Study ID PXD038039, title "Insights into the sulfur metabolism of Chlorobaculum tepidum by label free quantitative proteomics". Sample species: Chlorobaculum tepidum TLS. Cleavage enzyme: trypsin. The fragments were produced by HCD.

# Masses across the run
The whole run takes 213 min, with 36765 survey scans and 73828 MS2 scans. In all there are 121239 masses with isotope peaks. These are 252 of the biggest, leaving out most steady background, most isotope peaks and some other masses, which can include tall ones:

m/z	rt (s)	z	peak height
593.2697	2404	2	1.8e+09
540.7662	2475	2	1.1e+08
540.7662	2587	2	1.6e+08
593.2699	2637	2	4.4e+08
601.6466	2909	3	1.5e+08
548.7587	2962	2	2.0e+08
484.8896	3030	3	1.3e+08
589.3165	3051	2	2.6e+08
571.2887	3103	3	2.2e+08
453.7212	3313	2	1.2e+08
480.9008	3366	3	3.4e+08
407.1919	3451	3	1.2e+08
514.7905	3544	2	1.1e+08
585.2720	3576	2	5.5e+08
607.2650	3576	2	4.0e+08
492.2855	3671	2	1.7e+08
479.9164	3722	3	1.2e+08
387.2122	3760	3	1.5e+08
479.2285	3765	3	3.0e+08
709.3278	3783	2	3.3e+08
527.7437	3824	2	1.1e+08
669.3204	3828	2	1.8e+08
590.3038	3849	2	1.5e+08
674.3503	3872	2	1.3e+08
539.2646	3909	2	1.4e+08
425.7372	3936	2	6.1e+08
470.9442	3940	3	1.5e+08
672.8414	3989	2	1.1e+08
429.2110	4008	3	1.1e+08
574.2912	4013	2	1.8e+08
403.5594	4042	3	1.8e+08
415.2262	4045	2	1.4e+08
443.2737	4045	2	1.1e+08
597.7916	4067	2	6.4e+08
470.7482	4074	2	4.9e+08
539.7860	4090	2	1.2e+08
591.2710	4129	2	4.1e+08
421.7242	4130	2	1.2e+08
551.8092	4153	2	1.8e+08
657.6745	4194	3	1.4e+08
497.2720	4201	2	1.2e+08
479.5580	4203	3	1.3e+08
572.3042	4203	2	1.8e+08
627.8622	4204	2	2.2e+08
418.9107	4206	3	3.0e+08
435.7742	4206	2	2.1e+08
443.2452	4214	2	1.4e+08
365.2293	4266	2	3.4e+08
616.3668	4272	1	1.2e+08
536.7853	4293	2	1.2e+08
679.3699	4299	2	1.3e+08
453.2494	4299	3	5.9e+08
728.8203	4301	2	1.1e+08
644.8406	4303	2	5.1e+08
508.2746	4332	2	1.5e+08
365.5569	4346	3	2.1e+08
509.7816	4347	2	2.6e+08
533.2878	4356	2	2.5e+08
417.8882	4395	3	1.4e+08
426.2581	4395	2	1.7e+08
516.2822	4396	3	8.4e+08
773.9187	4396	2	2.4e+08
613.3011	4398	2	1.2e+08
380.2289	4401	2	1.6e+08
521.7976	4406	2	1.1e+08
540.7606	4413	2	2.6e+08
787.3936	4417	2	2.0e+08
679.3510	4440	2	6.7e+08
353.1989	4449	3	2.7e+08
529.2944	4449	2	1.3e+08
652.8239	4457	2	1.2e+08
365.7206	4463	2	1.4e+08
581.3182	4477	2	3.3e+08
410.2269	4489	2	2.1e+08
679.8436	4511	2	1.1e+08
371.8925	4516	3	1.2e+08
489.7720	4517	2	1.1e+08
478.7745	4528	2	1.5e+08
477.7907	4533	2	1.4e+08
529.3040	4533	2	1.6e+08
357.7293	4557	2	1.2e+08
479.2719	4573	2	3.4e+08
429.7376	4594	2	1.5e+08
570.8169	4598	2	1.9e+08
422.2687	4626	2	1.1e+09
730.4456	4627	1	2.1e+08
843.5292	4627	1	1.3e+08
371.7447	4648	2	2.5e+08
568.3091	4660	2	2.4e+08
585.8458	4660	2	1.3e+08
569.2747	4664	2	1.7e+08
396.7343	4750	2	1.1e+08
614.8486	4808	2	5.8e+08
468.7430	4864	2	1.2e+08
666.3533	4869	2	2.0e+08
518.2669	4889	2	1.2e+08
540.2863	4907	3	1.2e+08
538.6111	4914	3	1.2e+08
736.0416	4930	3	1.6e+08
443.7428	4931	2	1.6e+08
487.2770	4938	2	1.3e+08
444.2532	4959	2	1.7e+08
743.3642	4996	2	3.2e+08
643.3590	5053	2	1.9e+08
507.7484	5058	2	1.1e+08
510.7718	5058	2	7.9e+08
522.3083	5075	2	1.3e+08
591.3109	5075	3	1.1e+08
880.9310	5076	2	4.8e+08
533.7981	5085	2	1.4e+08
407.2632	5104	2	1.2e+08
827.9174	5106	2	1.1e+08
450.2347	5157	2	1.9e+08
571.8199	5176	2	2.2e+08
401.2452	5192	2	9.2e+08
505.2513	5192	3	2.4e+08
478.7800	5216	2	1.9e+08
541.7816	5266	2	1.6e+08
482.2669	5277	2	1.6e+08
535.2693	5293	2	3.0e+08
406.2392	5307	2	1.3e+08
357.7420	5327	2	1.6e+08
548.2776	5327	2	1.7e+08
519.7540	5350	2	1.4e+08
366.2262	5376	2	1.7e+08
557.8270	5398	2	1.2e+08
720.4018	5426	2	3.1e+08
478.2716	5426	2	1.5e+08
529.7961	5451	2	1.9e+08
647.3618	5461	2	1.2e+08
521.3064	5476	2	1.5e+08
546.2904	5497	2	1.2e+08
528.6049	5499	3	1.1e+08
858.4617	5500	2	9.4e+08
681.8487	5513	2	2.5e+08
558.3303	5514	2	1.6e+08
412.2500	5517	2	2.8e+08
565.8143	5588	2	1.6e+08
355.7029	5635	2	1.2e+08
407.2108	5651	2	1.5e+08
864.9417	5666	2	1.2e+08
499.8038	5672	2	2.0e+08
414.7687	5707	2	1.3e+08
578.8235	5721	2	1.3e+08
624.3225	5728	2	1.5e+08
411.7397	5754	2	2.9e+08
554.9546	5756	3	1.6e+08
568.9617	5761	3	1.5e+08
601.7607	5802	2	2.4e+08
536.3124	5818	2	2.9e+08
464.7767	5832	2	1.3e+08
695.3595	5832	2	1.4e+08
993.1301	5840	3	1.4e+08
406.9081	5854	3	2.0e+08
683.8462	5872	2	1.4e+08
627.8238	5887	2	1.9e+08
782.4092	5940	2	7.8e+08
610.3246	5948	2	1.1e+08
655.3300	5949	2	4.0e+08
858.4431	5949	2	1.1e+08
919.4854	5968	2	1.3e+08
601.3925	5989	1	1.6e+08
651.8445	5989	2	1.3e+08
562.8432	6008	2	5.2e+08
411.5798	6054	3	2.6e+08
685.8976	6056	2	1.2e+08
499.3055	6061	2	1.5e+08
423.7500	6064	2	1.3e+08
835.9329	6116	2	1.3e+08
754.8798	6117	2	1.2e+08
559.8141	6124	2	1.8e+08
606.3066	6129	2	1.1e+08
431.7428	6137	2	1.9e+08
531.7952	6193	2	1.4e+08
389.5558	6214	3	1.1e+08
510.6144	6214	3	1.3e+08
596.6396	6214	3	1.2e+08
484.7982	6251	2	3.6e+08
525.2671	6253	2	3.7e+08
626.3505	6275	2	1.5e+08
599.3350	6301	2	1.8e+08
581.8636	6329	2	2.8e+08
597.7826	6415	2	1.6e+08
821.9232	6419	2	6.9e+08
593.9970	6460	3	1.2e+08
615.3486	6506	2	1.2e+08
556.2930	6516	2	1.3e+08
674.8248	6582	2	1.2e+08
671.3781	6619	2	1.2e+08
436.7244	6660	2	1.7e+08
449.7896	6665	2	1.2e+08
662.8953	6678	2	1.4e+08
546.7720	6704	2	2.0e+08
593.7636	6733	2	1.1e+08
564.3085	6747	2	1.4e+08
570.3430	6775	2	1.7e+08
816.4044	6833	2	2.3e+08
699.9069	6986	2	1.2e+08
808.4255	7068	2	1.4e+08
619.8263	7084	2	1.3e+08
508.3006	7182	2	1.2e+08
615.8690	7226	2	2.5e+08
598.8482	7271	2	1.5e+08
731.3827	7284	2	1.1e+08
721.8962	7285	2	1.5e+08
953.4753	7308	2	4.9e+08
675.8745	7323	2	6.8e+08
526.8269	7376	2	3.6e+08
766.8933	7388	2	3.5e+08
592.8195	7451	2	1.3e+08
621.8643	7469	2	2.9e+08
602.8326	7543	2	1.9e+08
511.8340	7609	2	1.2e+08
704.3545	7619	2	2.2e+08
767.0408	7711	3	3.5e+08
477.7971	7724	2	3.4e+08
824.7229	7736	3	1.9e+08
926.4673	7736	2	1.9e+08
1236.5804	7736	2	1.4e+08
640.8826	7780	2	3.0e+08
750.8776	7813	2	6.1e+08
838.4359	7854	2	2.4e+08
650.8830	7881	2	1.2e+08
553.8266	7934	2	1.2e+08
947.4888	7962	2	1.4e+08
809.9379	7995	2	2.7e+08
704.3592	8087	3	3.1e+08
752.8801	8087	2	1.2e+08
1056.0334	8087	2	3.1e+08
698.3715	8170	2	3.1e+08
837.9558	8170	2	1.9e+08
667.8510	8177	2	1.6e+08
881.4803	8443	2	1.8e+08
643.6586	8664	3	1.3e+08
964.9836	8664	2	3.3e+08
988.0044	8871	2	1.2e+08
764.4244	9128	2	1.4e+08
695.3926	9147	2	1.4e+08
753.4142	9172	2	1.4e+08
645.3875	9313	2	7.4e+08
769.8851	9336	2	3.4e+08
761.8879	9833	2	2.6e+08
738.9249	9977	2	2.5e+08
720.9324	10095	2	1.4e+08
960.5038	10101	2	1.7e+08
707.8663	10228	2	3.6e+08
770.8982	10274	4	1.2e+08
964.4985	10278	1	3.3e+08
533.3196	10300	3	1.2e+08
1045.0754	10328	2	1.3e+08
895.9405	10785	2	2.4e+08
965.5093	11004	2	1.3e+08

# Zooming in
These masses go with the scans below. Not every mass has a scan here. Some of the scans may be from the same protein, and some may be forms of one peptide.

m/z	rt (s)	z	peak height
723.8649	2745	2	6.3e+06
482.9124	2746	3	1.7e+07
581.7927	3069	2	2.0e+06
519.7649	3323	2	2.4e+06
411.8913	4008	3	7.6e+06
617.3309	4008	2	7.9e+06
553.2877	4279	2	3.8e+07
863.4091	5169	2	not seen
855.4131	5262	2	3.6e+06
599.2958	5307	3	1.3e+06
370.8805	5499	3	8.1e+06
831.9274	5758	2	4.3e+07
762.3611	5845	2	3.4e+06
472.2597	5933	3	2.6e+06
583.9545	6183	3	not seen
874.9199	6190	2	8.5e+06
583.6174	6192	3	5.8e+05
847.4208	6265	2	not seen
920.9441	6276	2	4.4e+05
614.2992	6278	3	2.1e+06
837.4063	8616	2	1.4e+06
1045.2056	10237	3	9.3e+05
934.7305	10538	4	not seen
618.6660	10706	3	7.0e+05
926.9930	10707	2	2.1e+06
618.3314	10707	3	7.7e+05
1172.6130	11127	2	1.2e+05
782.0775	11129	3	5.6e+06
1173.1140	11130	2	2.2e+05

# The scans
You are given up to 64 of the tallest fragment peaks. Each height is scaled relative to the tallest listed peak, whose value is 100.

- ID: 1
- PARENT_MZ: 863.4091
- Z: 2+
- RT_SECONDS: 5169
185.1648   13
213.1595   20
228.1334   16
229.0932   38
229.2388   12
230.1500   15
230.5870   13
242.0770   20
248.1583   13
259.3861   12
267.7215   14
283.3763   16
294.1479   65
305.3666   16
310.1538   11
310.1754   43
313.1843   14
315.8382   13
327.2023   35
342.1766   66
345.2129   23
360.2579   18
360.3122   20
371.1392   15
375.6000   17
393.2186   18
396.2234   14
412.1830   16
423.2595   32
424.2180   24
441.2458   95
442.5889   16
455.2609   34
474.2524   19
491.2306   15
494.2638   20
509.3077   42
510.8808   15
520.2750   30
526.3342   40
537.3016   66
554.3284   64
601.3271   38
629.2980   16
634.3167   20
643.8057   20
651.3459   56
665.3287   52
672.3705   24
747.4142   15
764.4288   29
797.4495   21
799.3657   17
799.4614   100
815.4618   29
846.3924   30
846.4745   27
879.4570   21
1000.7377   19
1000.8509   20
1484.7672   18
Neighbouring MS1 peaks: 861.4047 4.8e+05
Sequence: AALGSDGQM[Oxidation]TLGNTVM[Oxidation]K (prob. 0.90)
From: ATP-dependent protease subunit HslV (hslV, Q8KD62)
Peak identities: 294.15 y2, 393.22 y3, 494.26 y4, 665.33 y6, 879.46 y8, 313.18 b4, 230.15 y2-CH4SO, 601.33 y6-CH4SO, 815.46 y8-CH4SO

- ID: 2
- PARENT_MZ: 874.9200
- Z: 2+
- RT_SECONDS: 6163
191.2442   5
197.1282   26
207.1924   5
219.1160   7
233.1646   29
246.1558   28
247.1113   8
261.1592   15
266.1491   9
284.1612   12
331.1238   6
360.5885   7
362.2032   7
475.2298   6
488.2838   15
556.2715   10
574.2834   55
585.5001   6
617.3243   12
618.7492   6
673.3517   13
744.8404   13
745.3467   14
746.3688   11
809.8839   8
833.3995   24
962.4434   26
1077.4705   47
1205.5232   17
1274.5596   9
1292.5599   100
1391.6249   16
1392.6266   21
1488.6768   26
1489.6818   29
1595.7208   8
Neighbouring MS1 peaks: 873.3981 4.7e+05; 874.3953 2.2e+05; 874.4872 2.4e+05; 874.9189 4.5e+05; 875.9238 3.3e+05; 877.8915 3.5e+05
Sequence: LFPVSQDESEEIEAR (prob. 0.99)
From: Protein translocase subunit SecA (secA, Q8KD18)
Peak identities: 246.16 y2, 488.28 y4, 617.32 y5, 746.37 y6, 833.40 y7, 962.44 y8, 1077.47 y9, 1205.52 y10, 1292.56 y11, 1391.62 y12, 1488.68 y13, 744.84 y13^2, 261.16 b2, 1274.56 y11-H2O, 233.16 a2, 197.13 int PV, 266.15 int PVS-H2O, 284.16 int PVS, 331.12 int SQD, 745.35 y13^2 M+1, 1392.63 y12 M+1, 1489.68 y13 M+1

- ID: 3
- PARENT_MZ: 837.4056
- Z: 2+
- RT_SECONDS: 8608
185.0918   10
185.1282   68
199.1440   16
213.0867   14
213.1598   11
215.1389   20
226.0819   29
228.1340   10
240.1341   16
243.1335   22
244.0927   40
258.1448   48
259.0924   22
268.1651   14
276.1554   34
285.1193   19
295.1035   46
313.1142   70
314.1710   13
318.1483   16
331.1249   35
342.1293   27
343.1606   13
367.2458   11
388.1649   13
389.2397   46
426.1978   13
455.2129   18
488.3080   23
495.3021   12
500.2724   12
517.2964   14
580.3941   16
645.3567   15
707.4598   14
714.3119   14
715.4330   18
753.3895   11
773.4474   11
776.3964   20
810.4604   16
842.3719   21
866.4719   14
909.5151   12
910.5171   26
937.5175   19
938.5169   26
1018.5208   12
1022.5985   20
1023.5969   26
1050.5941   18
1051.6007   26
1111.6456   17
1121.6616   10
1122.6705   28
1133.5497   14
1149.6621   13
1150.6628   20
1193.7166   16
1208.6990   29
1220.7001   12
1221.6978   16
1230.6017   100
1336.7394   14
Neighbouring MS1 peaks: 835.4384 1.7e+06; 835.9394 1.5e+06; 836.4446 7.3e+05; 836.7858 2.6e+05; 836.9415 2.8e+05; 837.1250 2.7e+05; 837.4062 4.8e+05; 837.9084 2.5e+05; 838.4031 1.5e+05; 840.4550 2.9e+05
Sequence: ENSLPDEIMQQIEK (prob. 0.99)
From: Protein translocase subunit SecA (secA, Q8KD18)
Peak identities: 276.16 y2, 389.24 y3, 517.30 y4, 645.36 y5, 776.40 y6, 1018.52 y8, 1133.55 y9, 1230.60 y10, 244.09 b2, 331.12 b3, 258.14 y2-H2O, 500.27 y4-NH3, 226.08 b2-H2O, 313.11 b3-H2O, 426.20 b4-H2O, 342.13 int PDE, 388.16 int MQQ, 455.21 int LPDE, 714.31 int PDEIMQ

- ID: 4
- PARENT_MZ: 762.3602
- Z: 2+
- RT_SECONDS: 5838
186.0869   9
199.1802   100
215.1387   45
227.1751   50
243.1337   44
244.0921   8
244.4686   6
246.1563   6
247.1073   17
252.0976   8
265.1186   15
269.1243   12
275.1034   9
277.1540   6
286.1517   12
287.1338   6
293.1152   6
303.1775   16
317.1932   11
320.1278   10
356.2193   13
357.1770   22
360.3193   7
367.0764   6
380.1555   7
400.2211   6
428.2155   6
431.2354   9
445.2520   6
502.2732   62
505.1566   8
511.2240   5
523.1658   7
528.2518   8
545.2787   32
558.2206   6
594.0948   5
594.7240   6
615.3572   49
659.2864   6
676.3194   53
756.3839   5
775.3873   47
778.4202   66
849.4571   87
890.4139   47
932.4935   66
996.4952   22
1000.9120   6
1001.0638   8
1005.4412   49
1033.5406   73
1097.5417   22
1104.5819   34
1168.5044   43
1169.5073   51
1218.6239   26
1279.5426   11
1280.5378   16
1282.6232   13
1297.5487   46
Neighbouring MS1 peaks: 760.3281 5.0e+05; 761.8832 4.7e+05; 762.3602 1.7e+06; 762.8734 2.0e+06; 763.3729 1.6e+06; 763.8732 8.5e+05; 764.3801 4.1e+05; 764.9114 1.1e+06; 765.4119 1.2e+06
Sequence: LLEYDDVMNQQR (prob. 0.99)
From: Protein translocase subunit SecA (secA, Q8KD18)
Peak identities: 303.18 y2, 431.24 y3, 545.28 y4, 676.32 y5, 775.39 y6, 890.41 y7, 1005.44 y8, 1168.50 y9, 1297.55 y10, 227.18 b2, 356.22 b3, 286.15 y2-NH3, 528.25 y4-NH3, 659.29 y5-NH3, 1279.54 y10-H2O, 199.18 a2, 523.17 int EYDD, 1169.51 y9 M+1, 1280.54 y10-H2O M+1
Probable co-eluting peptide: LENATM[Oxidation]AYLGQAAR, charge 2, m/z 762.87; its peaks: 243.13 b2, 246.16 y2, 317.19 y3, 357.18 b3, 428.22 b4, 445.25 y4, 502.27 y5, 615.36 y6, 778.42 y7, 849.46 y8, 996.50 y9, 1097.54 y10, 1282.62 y12

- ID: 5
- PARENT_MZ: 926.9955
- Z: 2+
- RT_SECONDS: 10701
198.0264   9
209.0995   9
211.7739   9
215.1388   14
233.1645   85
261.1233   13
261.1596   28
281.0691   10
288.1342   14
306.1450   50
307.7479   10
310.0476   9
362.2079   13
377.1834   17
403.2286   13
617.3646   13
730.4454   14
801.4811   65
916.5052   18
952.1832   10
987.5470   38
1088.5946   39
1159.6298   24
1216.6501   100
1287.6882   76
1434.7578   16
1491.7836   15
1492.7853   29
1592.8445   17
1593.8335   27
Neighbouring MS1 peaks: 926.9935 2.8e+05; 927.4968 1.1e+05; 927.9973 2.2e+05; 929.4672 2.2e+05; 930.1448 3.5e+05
Sequence: FITGFAGATADALTLLDR (prob. 0.99)
From: ATP-dependent protease subunit HslV (hslV, Q8KD62)
Peak identities: 403.23 y3, 617.36 y5, 730.45 y6, 801.48 y7, 916.51 y8, 987.55 y9, 1088.59 y10, 1159.63 y11, 1216.65 y12, 1287.69 y13, 1434.76 y14, 1491.78 y15, 261.16 b2, 362.21 b3, 233.16 a2, 215.14 int IT, 288.13 int TGF-H2O, 306.15 int TGF, 377.18 int TGFA

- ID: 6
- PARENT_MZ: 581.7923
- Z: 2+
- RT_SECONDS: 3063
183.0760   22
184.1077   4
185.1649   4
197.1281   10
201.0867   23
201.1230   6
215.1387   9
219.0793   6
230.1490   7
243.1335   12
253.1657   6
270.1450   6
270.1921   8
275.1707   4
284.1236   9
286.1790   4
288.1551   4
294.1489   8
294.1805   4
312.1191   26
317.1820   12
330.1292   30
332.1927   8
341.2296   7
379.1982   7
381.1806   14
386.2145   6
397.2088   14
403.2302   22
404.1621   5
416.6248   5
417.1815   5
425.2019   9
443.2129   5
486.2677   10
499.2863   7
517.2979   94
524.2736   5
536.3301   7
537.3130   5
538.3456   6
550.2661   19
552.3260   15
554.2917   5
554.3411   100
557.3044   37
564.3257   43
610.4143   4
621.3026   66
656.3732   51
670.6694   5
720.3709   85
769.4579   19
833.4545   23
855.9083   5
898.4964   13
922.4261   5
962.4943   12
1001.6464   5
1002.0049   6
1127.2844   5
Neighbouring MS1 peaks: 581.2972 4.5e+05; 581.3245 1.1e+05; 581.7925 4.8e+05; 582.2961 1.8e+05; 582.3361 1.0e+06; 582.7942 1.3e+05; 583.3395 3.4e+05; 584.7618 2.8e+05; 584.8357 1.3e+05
Sequence: EAEIVAM[Oxidation]AGQK (prob. 0.99)
From: Protein translocase subunit SecA (secA, Q8KD18)
Peak identities: 275.17 y2, 332.19 y3, 403.23 y4, 550.27 y5, 621.30 y6, 720.37 y7, 833.45 y8, 962.49 y9, 201.09 b2, 330.13 b3, 443.21 b4, 486.27 y5-CH4SO, 557.30 y6-CH4SO, 656.37 y7-CH4SO, 769.46 y8-CH4SO, 898.50 y9-CH4SO, 183.08 b2-H2O, 312.12 b3-H2O, 425.20 b4-H2O, 524.27 b5-H2O, 404.16 int M[Oxidation]AGQ

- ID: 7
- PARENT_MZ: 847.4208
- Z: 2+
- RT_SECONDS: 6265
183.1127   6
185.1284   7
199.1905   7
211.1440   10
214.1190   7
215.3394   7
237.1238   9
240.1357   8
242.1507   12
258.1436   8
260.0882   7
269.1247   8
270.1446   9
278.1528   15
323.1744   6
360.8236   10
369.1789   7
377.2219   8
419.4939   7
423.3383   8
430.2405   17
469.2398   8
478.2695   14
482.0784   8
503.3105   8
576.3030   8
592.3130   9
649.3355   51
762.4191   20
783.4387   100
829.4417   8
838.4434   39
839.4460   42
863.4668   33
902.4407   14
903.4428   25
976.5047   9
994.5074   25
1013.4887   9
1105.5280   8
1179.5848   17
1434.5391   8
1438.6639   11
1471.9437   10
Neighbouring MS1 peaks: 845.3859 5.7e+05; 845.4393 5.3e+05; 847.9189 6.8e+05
Sequence: AALGSDGQMTLGNTVMK (prob. 0.90)
From: ATP-dependent protease subunit HslV (hslV, Q8KD62)
Peak identities: 278.15 y2, 377.22 y3, 478.27 y4, 592.31 y5, 649.34 y6, 762.42 y7, 863.47 y8, 994.51 y9, 1179.58 y11, 1438.66 y14, 976.50 y9-H2O, 240.14 int LGS-H2O, 242.15 int ALG, 258.14 int LGS, 260.09 int GSD

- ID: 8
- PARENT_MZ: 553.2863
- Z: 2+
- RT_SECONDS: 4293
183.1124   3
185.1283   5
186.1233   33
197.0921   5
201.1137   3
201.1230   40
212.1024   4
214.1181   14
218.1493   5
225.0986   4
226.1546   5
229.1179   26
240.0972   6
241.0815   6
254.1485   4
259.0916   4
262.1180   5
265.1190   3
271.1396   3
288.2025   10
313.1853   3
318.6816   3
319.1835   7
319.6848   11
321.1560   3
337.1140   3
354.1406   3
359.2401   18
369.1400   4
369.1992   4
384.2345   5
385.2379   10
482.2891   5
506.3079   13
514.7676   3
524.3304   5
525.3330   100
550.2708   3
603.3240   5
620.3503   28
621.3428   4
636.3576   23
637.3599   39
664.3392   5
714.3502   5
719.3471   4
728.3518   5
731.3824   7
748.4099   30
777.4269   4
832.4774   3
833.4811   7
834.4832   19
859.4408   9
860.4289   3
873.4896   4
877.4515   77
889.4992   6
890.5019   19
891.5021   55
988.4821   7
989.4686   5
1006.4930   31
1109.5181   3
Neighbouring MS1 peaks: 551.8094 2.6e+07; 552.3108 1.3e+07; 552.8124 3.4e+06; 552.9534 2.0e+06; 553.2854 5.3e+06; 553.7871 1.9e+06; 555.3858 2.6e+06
Sequence: VEEQNFAIR (prob. 0.99)
From: Protein translocase subunit SecA (secA, Q8KD18)
Peak identities: 288.20 y2, 359.24 y3, 506.31 y4, 620.35 y5, 748.41 y6, 877.45 y7, 1006.49 y8, 229.12 b2, 603.32 y5-NH3, 731.38 y6-NH3, 859.44 y7-H2O, 860.43 y7-NH3, 988.48 y8-H2O, 989.47 y8-NH3, 201.12 a2

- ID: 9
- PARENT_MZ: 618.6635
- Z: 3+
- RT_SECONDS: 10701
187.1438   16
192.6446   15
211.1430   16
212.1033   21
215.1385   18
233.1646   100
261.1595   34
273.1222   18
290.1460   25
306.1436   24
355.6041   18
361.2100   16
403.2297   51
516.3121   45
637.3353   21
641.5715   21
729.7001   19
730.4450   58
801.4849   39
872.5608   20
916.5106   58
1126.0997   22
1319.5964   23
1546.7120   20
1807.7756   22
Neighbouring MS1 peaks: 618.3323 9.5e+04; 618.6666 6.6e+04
Sequence: FITGFAGATADALTLLDR picked at isotope +1 (prob. 0.90)
From: ATP-dependent protease subunit HslV (hslV, Q8KD62)
Peak identities: 290.15 y2, 403.23 y3, 516.31 y4, 730.45 y6, 801.48 y7, 916.51 y8, 261.16 b2, 637.34 b6, 273.12 y2-NH3, 233.16 a2, 187.14 int IT-CO, 215.14 int IT, 306.14 int TGF

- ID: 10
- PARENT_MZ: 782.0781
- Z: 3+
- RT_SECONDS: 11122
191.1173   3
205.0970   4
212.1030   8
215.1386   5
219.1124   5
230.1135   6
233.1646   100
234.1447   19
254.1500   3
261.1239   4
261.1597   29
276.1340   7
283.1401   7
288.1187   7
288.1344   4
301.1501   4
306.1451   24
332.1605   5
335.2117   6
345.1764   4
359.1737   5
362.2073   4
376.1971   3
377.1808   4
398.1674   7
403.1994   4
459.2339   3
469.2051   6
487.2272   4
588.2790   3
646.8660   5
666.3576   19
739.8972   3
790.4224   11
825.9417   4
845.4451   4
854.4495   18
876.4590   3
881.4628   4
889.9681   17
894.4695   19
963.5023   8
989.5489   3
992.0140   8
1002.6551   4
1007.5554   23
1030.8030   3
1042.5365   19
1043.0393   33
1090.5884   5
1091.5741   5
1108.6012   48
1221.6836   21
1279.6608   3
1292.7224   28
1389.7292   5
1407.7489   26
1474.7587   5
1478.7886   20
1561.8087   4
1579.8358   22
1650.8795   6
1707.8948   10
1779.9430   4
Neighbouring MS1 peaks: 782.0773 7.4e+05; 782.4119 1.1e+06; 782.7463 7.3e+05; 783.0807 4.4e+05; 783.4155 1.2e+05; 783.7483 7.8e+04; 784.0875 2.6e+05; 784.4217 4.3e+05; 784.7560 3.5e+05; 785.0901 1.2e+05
Compared with scan 5, the neutral mass is about 491.24 Da heavier. Shared peaks include scan 5's b2 and b3. Shifted by that mass: scan 5's y3 to 894.47 (y7 here), y5 to 1108.60 (y9 here), y6 to 1221.68 (y10 here), y7 to 1292.72 (y11 here), y8 to 1407.75 (y12 here).
Sequence: FITGFAGATADALTLLDRFESK (prob. 0.99)
From: ATP-dependent protease subunit HslV (hslV, Q8KD62)
Peak identities: 234.14 y2, 666.36 y5, 894.47 y7, 1007.56 y8, 1108.60 y9, 1221.68 y10, 1292.72 y11, 646.87 y11^2, 1407.75 y12, 1478.79 y13, 739.90 y13^2, 1579.84 y14, 790.42 y14^2, 1650.88 y15, 825.94 y15^2, 1707.89 y16, 854.45 y16^2, 889.97 y17^2, 963.50 y18^2, 992.01 y19^2, 1042.54 y20^2, 261.16 b2, 362.21 b3, 345.18 y3-H2O, 876.46 y7-H2O, 989.55 y8-H2O, 1090.59 y9-H2O, 1091.57 y9-NH3, 1389.73 y12-H2O, 845.45 y16-H2O^2, 881.46 y17-NH3^2, 233.16 a2, 191.12 int FA-CO, 205.10 int GF, 212.10 int GAT-H2O, 215.14 int IT, 219.11 int FA, 230.11 int GAT, 276.13 int GFA, 288.12 int TAD, 288.13 int TGF-H2O, 301.15 int AGAT, 306.15 int TGF, 377.18 int TGFA, 1043.04 y20^2 M+1

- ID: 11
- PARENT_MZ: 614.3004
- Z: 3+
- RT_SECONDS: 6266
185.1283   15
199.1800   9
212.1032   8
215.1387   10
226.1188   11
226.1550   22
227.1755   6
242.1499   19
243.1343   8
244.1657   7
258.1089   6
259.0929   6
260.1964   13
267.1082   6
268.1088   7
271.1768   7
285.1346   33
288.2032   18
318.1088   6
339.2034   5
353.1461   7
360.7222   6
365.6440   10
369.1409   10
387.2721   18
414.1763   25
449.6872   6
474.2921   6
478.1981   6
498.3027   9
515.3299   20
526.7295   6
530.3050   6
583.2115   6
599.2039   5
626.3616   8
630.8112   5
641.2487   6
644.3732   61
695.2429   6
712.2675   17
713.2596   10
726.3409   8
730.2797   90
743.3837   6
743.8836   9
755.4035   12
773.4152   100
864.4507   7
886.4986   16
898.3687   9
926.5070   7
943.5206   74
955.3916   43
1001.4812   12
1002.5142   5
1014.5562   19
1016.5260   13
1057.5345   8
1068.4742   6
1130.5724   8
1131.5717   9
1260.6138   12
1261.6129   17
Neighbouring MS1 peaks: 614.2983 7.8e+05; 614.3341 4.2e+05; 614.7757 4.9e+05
Sequence: FHESNDPAGLEEQVLR (prob. 0.99)
From: Protein translocase subunit SecA (secA, Q8KD18)
Peak identities: 288.20 y2, 387.27 y3, 515.33 y4, 644.37 y5, 773.42 y6, 886.50 y7, 943.52 y8, 1014.56 y9, 285.13 b2, 414.18 b3, 730.28 b6, 365.64 b6^2, 898.37 b8, 449.69 b8^2, 955.39 b9, 478.20 b9^2, 1068.47 b10, 271.18 y2-NH3, 498.30 y4-NH3, 626.36 y5-H2O, 755.40 y6-H2O, 712.27 b6-H2O, 713.26 b6-NH3, 215.14 int LE-CO, 226.12 int PAG, 242.15 int AGL, 243.13 int LE, 258.11 int EQ, 259.09 int EE, 267.11 int HE, 339.20 int PAGL

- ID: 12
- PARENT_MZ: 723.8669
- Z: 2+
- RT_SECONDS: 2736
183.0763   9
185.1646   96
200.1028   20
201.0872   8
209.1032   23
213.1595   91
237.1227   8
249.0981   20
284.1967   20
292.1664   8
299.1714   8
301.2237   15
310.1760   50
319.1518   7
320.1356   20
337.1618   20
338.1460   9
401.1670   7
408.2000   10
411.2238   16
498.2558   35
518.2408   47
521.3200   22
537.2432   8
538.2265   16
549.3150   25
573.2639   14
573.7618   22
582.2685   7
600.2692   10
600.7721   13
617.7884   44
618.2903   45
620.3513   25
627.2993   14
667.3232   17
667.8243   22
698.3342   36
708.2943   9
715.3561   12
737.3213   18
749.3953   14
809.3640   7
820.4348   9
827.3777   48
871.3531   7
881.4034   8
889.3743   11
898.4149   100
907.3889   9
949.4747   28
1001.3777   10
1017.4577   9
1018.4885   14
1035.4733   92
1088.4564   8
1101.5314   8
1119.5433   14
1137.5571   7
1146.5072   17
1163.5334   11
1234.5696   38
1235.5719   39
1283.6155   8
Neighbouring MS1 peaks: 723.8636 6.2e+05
Sequence: LVAQHAEAESTYK (prob. 0.99)
From: Protein translocase subunit SecA (secA, Q8KD18)
Peak identities: 310.18 y2, 411.22 y3, 498.26 y4, 627.30 y5, 698.33 y6, 827.38 y7, 898.41 y8, 1035.47 y9, 518.24 y9^2, 1163.53 y10, 582.27 y10^2, 1234.57 y11, 617.79 y11^2, 667.32 y12^2, 213.16 b2, 284.20 b3, 549.32 b5, 620.35 b6, 749.40 b7, 820.43 b8, 949.47 b9, 1137.56 b11, 292.17 y2-H2O, 809.36 y7-H2O, 1017.46 y9-H2O, 1146.51 y10-NH3, 573.26 y10-H2O^2, 573.76 y10-NH3^2, 1018.49 b10-H2O, 1119.54 b11-H2O, 185.16 a2, 521.32 a5, 715.36 precursor-NH3^2, 183.08 int AE-H2O, 200.10 int AQ, 201.09 int AE, 209.10 int HA, 299.17 int VAQ, 320.14 int HAE-H2O, 337.16 int AQH, 338.15 int HAE, 401.17 int AEAE, 408.20 int AQHA, 618.29 y11^2 M+1, 667.82 y12^2 M+1, 1235.57 y11 M+1

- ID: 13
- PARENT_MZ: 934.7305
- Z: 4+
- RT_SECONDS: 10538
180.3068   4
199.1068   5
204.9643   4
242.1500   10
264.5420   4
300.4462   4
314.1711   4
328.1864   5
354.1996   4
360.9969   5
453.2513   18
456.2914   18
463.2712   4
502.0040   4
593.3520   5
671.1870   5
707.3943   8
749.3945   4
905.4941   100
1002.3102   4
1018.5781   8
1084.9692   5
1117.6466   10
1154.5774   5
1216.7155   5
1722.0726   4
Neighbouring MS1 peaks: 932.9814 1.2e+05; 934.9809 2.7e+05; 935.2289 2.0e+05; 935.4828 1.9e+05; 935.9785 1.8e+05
Sequence: LAGM[Oxidation]TGTAETEASEFFEIYKLDVVVIPTNHPIAR (prob. 0.60)
From: Protein translocase subunit SecA (secA, Q8KD18), if the peptide is right
Peak identities: 456.29 y4, 593.35 y5, 707.39 y6, 354.20 y6^2, 905.49 y8, 453.25 y8^2, 1018.58 y9, 1117.65 y10, 1216.72 y11, 242.15 b3, 199.11 int PT, 314.17 int DVV, 328.19 int LDV

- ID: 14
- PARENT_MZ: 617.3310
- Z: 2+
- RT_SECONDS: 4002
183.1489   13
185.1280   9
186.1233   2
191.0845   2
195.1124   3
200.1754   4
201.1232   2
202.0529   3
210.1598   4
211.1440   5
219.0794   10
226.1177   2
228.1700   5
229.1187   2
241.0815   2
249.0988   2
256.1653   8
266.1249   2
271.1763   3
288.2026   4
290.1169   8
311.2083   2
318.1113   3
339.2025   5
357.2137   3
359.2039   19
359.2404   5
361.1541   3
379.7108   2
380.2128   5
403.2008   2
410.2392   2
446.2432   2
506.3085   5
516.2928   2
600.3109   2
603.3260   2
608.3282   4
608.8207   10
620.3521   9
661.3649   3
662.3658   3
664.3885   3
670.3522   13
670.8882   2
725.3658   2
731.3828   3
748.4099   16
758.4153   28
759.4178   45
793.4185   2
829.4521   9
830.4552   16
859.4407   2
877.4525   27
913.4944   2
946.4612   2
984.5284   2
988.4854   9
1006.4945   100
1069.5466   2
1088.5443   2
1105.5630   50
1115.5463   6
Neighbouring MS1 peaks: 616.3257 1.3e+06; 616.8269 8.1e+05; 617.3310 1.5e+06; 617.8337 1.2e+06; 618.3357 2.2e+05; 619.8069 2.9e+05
Against scan 8, the neutral mass is about 128.09 Da heavier. The peaks in common include scan 8's y2, y3, y4, y5, y6, y7 and y8. Moved by the same mass: scan 8's b2 to 357.21 (b3 here).
Sequence: KVEEQNFAIR (prob. 0.99)
From: Protein translocase subunit SecA (secA, Q8KD18)
Peak identities: 288.20 y2, 359.24 y3, 506.31 y4, 620.35 y5, 748.41 y6, 877.45 y7, 1006.49 y8, 1105.56 y9, 228.17 b2, 357.21 b3, 946.46 b8, 271.18 y2-NH3, 603.33 y5-NH3, 731.38 y6-NH3, 859.44 y7-H2O, 988.49 y8-H2O, 1088.54 y9-NH3, 210.16 b2-H2O, 211.14 b2-NH3, 339.20 b3-H2O, 200.18 a2, 608.33 precursor-H2O^2, 608.82 precursor-NH3^2, 201.12 int VE-CO, 229.12 int VE, 446.24 int NFAI
Probable co-eluting peptide: IAAM[Oxidation]APGSSAAIR, charge 2, m/z 616.33; its peaks: 185.13 b2, 256.17 b3, 403.20 b4, 661.36 y7, 758.42 y8, 829.45 y9

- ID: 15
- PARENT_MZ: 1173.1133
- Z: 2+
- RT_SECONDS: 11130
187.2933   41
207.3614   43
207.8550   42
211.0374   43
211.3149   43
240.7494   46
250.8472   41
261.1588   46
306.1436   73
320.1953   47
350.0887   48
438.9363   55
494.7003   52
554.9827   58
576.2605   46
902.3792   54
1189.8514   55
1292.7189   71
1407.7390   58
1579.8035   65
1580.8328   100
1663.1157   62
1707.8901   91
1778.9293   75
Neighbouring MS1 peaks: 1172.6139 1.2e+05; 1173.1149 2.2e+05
Sequence: FITGFAGATADALTLLDRFESK picked at isotope +1 (prob. 0.90)
From: ATP-dependent protease subunit HslV (hslV, Q8KD62)
Peak identities: 1292.72 y11, 1407.74 y12, 1579.80 y14, 1707.89 y16, 1778.93 y17, 261.16 b2, 306.14 int TGF

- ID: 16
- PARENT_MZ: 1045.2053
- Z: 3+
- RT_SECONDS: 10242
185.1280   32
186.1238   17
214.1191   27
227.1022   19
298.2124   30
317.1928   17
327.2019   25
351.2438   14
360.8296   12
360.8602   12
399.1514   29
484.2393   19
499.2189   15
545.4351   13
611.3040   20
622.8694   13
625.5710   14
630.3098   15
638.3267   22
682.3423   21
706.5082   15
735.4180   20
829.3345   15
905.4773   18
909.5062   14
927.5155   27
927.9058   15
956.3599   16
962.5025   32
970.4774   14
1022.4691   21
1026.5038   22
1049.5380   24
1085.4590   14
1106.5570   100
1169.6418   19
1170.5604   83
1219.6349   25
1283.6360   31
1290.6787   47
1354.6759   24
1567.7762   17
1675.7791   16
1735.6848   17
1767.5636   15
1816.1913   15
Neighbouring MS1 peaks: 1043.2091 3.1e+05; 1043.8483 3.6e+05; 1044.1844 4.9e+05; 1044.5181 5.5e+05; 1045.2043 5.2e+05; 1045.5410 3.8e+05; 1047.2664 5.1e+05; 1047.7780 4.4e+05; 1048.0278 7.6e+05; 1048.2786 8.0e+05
Sequence: ALIISGTGDVIEPEDGIVAIGSGSM[Oxidation]YALAAAR (prob. 0.90)
From: ATP-dependent protease subunit HslV (hslV, Q8KD62)
Peak identities: 317.19 y3, 735.42 y7, 1026.50 y10, 1170.56 y12, 1283.64 y13, 1354.68 y14, 185.13 b2, 298.21 b3, 927.52 b10, 1169.64 b12, 1567.78 b16, 905.48 y9-CH4SO, 962.50 y10-CH4SO, 1049.54 y11-CH4SO, 1106.56 y12-CH4SO, 1219.63 y13-CH4SO, 1290.68 y14-CH4SO, 909.51 b10-H2O, 214.12 int AAA, 327.20 int ALAA, 399.15 int PEDG, 611.30 int PEDGIV

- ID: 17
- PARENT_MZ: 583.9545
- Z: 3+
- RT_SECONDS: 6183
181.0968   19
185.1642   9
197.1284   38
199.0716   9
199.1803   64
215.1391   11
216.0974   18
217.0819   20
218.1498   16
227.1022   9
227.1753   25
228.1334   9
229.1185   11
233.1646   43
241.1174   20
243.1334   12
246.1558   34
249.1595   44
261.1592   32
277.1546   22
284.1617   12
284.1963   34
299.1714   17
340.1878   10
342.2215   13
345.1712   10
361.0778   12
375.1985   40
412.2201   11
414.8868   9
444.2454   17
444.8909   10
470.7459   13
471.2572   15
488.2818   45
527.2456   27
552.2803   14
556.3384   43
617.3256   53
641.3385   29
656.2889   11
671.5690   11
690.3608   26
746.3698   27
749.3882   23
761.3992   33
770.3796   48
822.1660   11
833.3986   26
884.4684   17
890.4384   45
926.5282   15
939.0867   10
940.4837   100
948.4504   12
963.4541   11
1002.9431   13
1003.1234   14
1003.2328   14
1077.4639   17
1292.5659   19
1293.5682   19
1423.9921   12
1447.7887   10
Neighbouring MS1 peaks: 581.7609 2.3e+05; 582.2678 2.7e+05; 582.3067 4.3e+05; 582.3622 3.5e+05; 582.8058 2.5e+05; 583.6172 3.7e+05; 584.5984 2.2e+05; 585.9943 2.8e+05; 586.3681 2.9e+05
Sequence: LFPVSQDESEEIEAR picked at isotope +1 (prob. 0.90)
From: Protein translocase subunit SecA (secA, Q8KD18)
Peak identities: 246.16 y2, 375.20 y3, 488.28 y4, 617.33 y5, 746.37 y6, 833.40 y7, 1077.46 y9, 1292.57 y11, 261.16 b2, 471.26 y4-NH3, 233.16 a2, 284.16 int PVS, 412.22 int PVSQ, 527.25 int PVSQD, 656.29 int PVSQDE, 1293.57 y11 M+1

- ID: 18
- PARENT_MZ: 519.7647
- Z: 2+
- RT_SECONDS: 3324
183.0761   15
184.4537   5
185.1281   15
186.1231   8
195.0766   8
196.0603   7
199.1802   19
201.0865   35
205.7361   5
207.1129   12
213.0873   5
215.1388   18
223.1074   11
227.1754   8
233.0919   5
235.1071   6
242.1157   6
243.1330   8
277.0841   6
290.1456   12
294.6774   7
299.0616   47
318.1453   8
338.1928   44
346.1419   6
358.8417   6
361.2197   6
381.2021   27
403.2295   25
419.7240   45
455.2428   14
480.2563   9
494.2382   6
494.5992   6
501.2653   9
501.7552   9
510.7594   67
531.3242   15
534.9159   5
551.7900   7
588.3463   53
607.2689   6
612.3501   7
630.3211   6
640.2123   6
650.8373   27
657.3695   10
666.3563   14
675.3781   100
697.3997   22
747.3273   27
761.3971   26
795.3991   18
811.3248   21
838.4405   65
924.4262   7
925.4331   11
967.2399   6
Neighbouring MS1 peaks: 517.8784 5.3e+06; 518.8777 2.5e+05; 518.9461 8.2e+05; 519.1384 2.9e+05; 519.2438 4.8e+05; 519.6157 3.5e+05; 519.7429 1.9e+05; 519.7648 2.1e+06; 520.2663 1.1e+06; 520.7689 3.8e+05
Sequence: EAYSGKLDR (prob. 0.99)
From: ATP-dependent protease subunit HslV (hslV, Q8KD62)
Peak identities: 290.15 y2, 403.23 y3, 531.32 y4, 588.35 y5, 294.68 y5^2, 675.38 y6, 338.19 y6^2, 838.44 y7, 419.72 y7^2, 455.24 y8^2, 201.09 b2, 657.37 y6-H2O, 183.08 b2-H2O, 346.14 b3-H2O, 510.76 precursor-H2O^2, 186.12 int GK, 207.11 int AY-CO, 235.11 int AY

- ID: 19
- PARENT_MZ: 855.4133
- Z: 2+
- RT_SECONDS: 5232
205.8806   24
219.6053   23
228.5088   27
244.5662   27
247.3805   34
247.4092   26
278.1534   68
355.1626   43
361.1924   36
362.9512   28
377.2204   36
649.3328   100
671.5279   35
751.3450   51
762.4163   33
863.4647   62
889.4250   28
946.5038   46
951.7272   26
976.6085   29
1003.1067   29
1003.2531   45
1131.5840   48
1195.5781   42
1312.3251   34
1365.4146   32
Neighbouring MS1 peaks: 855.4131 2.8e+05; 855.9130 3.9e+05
Against scan 1, this peptide measures about 15.99 Da lighter. Shifted by that mass: that scan's y2 to 278.15, y3 to 377.22, y6 to 649.33, y8 to 863.46.
Sequence: AALGSDGQM[Oxidation]TLGNTVMK (prob. 0.90)
From: ATP-dependent protease subunit HslV (hslV, Q8KD62)
Peak identities: 278.15 y2, 377.22 y3, 649.33 y6, 762.42 y7, 863.46 y8, 1195.58 y11, 946.50 y9-CH4SO, 1131.58 y11-CH4SO

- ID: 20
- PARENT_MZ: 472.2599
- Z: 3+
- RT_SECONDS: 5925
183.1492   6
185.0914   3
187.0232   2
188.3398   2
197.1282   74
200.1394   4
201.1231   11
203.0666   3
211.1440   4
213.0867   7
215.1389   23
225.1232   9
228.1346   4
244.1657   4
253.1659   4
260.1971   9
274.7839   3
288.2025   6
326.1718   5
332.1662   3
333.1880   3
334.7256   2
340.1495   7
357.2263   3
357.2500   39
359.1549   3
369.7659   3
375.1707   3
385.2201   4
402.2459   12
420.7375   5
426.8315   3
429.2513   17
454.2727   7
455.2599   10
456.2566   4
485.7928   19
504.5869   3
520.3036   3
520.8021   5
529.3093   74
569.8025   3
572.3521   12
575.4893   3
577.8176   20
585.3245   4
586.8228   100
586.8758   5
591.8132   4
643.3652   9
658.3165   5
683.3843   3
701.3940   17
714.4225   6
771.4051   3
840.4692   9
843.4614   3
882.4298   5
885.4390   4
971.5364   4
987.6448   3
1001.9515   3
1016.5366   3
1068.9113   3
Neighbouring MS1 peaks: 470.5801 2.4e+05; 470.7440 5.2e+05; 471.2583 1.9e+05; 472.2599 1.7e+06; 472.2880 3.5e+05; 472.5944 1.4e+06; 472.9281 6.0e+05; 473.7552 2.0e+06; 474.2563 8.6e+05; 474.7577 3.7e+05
Sequence: EIDSLREGINLR (prob. 0.99)
From: Protein translocase subunit SecA (secA, Q8KD18)
Peak identities: 288.20 y2, 402.25 y3, 572.35 y5, 701.39 y6, 429.25 y7^2, 485.79 y8^2, 529.31 y9^2, 586.82 y10^2, 643.37 y11^2, 385.22 y3-NH3, 683.38 y6-H2O, 840.47 y7-NH3, 420.74 y7-NH3^2, 520.30 y9-H2O^2, 577.82 y10-H2O^2, 225.12 b2-H2O, 340.15 b3-H2O, 882.43 b8-H2O, 215.14 a2, 200.14 int IN-CO, 201.12 int SL, 203.07 int DS, 228.13 int IN, 357.23 int SLR, 456.26 int LREG

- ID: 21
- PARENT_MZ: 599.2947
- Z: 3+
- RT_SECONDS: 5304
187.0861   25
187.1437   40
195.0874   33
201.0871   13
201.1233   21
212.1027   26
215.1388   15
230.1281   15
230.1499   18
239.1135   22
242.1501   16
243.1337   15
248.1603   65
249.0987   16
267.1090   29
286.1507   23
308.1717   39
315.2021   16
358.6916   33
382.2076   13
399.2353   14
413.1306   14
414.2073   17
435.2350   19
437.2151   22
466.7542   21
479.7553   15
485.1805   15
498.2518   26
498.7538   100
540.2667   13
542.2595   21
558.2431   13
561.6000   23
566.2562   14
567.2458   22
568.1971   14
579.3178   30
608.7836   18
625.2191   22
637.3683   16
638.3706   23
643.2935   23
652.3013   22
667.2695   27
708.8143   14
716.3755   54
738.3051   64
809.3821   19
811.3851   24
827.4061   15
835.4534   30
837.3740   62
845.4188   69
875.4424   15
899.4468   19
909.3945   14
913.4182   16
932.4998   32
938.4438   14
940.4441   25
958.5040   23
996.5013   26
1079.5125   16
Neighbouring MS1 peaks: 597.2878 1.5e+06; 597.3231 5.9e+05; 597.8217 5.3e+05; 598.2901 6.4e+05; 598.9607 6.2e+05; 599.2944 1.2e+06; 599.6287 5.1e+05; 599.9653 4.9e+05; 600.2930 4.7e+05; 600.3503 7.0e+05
Sequence: LGHEEGDVIEHSMITK picked at isotope +1 (prob. 0.99)
From: Protein translocase subunit SecA (secA, Q8KD18)
Peak identities: 248.16 y2, 579.32 y5, 716.38 y6, 358.69 y6^2, 845.42 y7, 958.50 y8, 479.76 y8^2, 542.26 y14^3, 308.17 b3, 437.22 b4, 566.26 b5, 738.31 b7, 837.37 b8, 608.78 b11^2, 652.30 b12^2, 230.15 y2-H2O, 827.41 y7-H2O, 414.21 y7-H2O^2, 643.29 b12-H2O^2, 708.81 b13-H2O^2, 809.38 a8, 485.18 int EHSM

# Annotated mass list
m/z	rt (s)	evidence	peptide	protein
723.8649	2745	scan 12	LVAQHAEAESTYK	secA
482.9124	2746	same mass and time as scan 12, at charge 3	LVAQHAEAESTYK	secA
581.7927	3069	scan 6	EAEIVAM[Oxidation]AGQK	secA
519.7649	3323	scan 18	EAYSGKLDR	hslV
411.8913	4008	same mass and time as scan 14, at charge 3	KVEEQNFAIR	secA
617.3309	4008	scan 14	KVEEQNFAIR	secA
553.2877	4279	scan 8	VEEQNFAIR	secA
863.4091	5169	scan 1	AALGSDGQM[Oxidation]TLGNTVM[Oxidation]K	hslV
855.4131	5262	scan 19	AALGSDGQM[Oxidation]TLGNTVMK	hslV
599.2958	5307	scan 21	LGHEEGDVIEHSMITK picked at isotope +1	secA
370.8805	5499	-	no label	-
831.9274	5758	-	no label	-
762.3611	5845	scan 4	LLEYDDVMNQQR	secA
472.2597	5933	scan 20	EIDSLREGINLR	secA
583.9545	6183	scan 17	LFPVSQDESEEIEAR picked at isotope +1	secA
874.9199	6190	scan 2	LFPVSQDESEEIEAR	secA
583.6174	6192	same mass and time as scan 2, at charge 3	LFPVSQDESEEIEAR	secA
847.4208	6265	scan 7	AALGSDGQMTLGNTVMK	hslV
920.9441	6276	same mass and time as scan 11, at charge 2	FHESNDPAGLEEQVLR	secA
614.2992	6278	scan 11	FHESNDPAGLEEQVLR	secA
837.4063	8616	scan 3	ENSLPDEIMQQIEK	secA
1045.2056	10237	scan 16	ALIISGTGDVIEPEDGIVAIGSGSM[Oxidation]YALAAAR	hslV
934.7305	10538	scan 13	LAGM[Oxidation]TGTAETEASEFFEIYKLDVVVIPTNHPIAR (uncertain)	secA, if the peptide is right
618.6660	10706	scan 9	FITGFAGATADALTLLDR picked at isotope +1	hslV
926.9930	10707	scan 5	FITGFAGATADALTLLDR	hslV
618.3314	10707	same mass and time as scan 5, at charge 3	FITGFAGATADALTLLDR	hslV
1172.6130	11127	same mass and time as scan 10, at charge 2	FITGFAGATADALTLLDRFESK	hslV
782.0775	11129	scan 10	FITGFAGATADALTLLDRFESK	hslV
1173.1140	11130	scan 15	FITGFAGATADALTLLDRFESK picked at isotope +1	hslV

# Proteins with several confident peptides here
- Scans 1, 5, 7, 9, 10, 15, 16, 18 and 19: 5 peptides of ATP-dependent protease subunit HslV (hslV, Q8KD62). These scans cover residues 22-38, 52-73, 75-83 and 113-144 of its 181 residues.
- Scans 2, 3, 4, 6, 8, 11, 12, 14, 17, 20 and 21: 10 peptides of Protein translocase subunit SecA (secA, Q8KD18). These scans cover residues 637-647, 731-746, 754-763, 766-777, 812-827, 864-877, 894-905, 942-956 and 967-979 of its 1031 residues. Scan 13 may belong here too.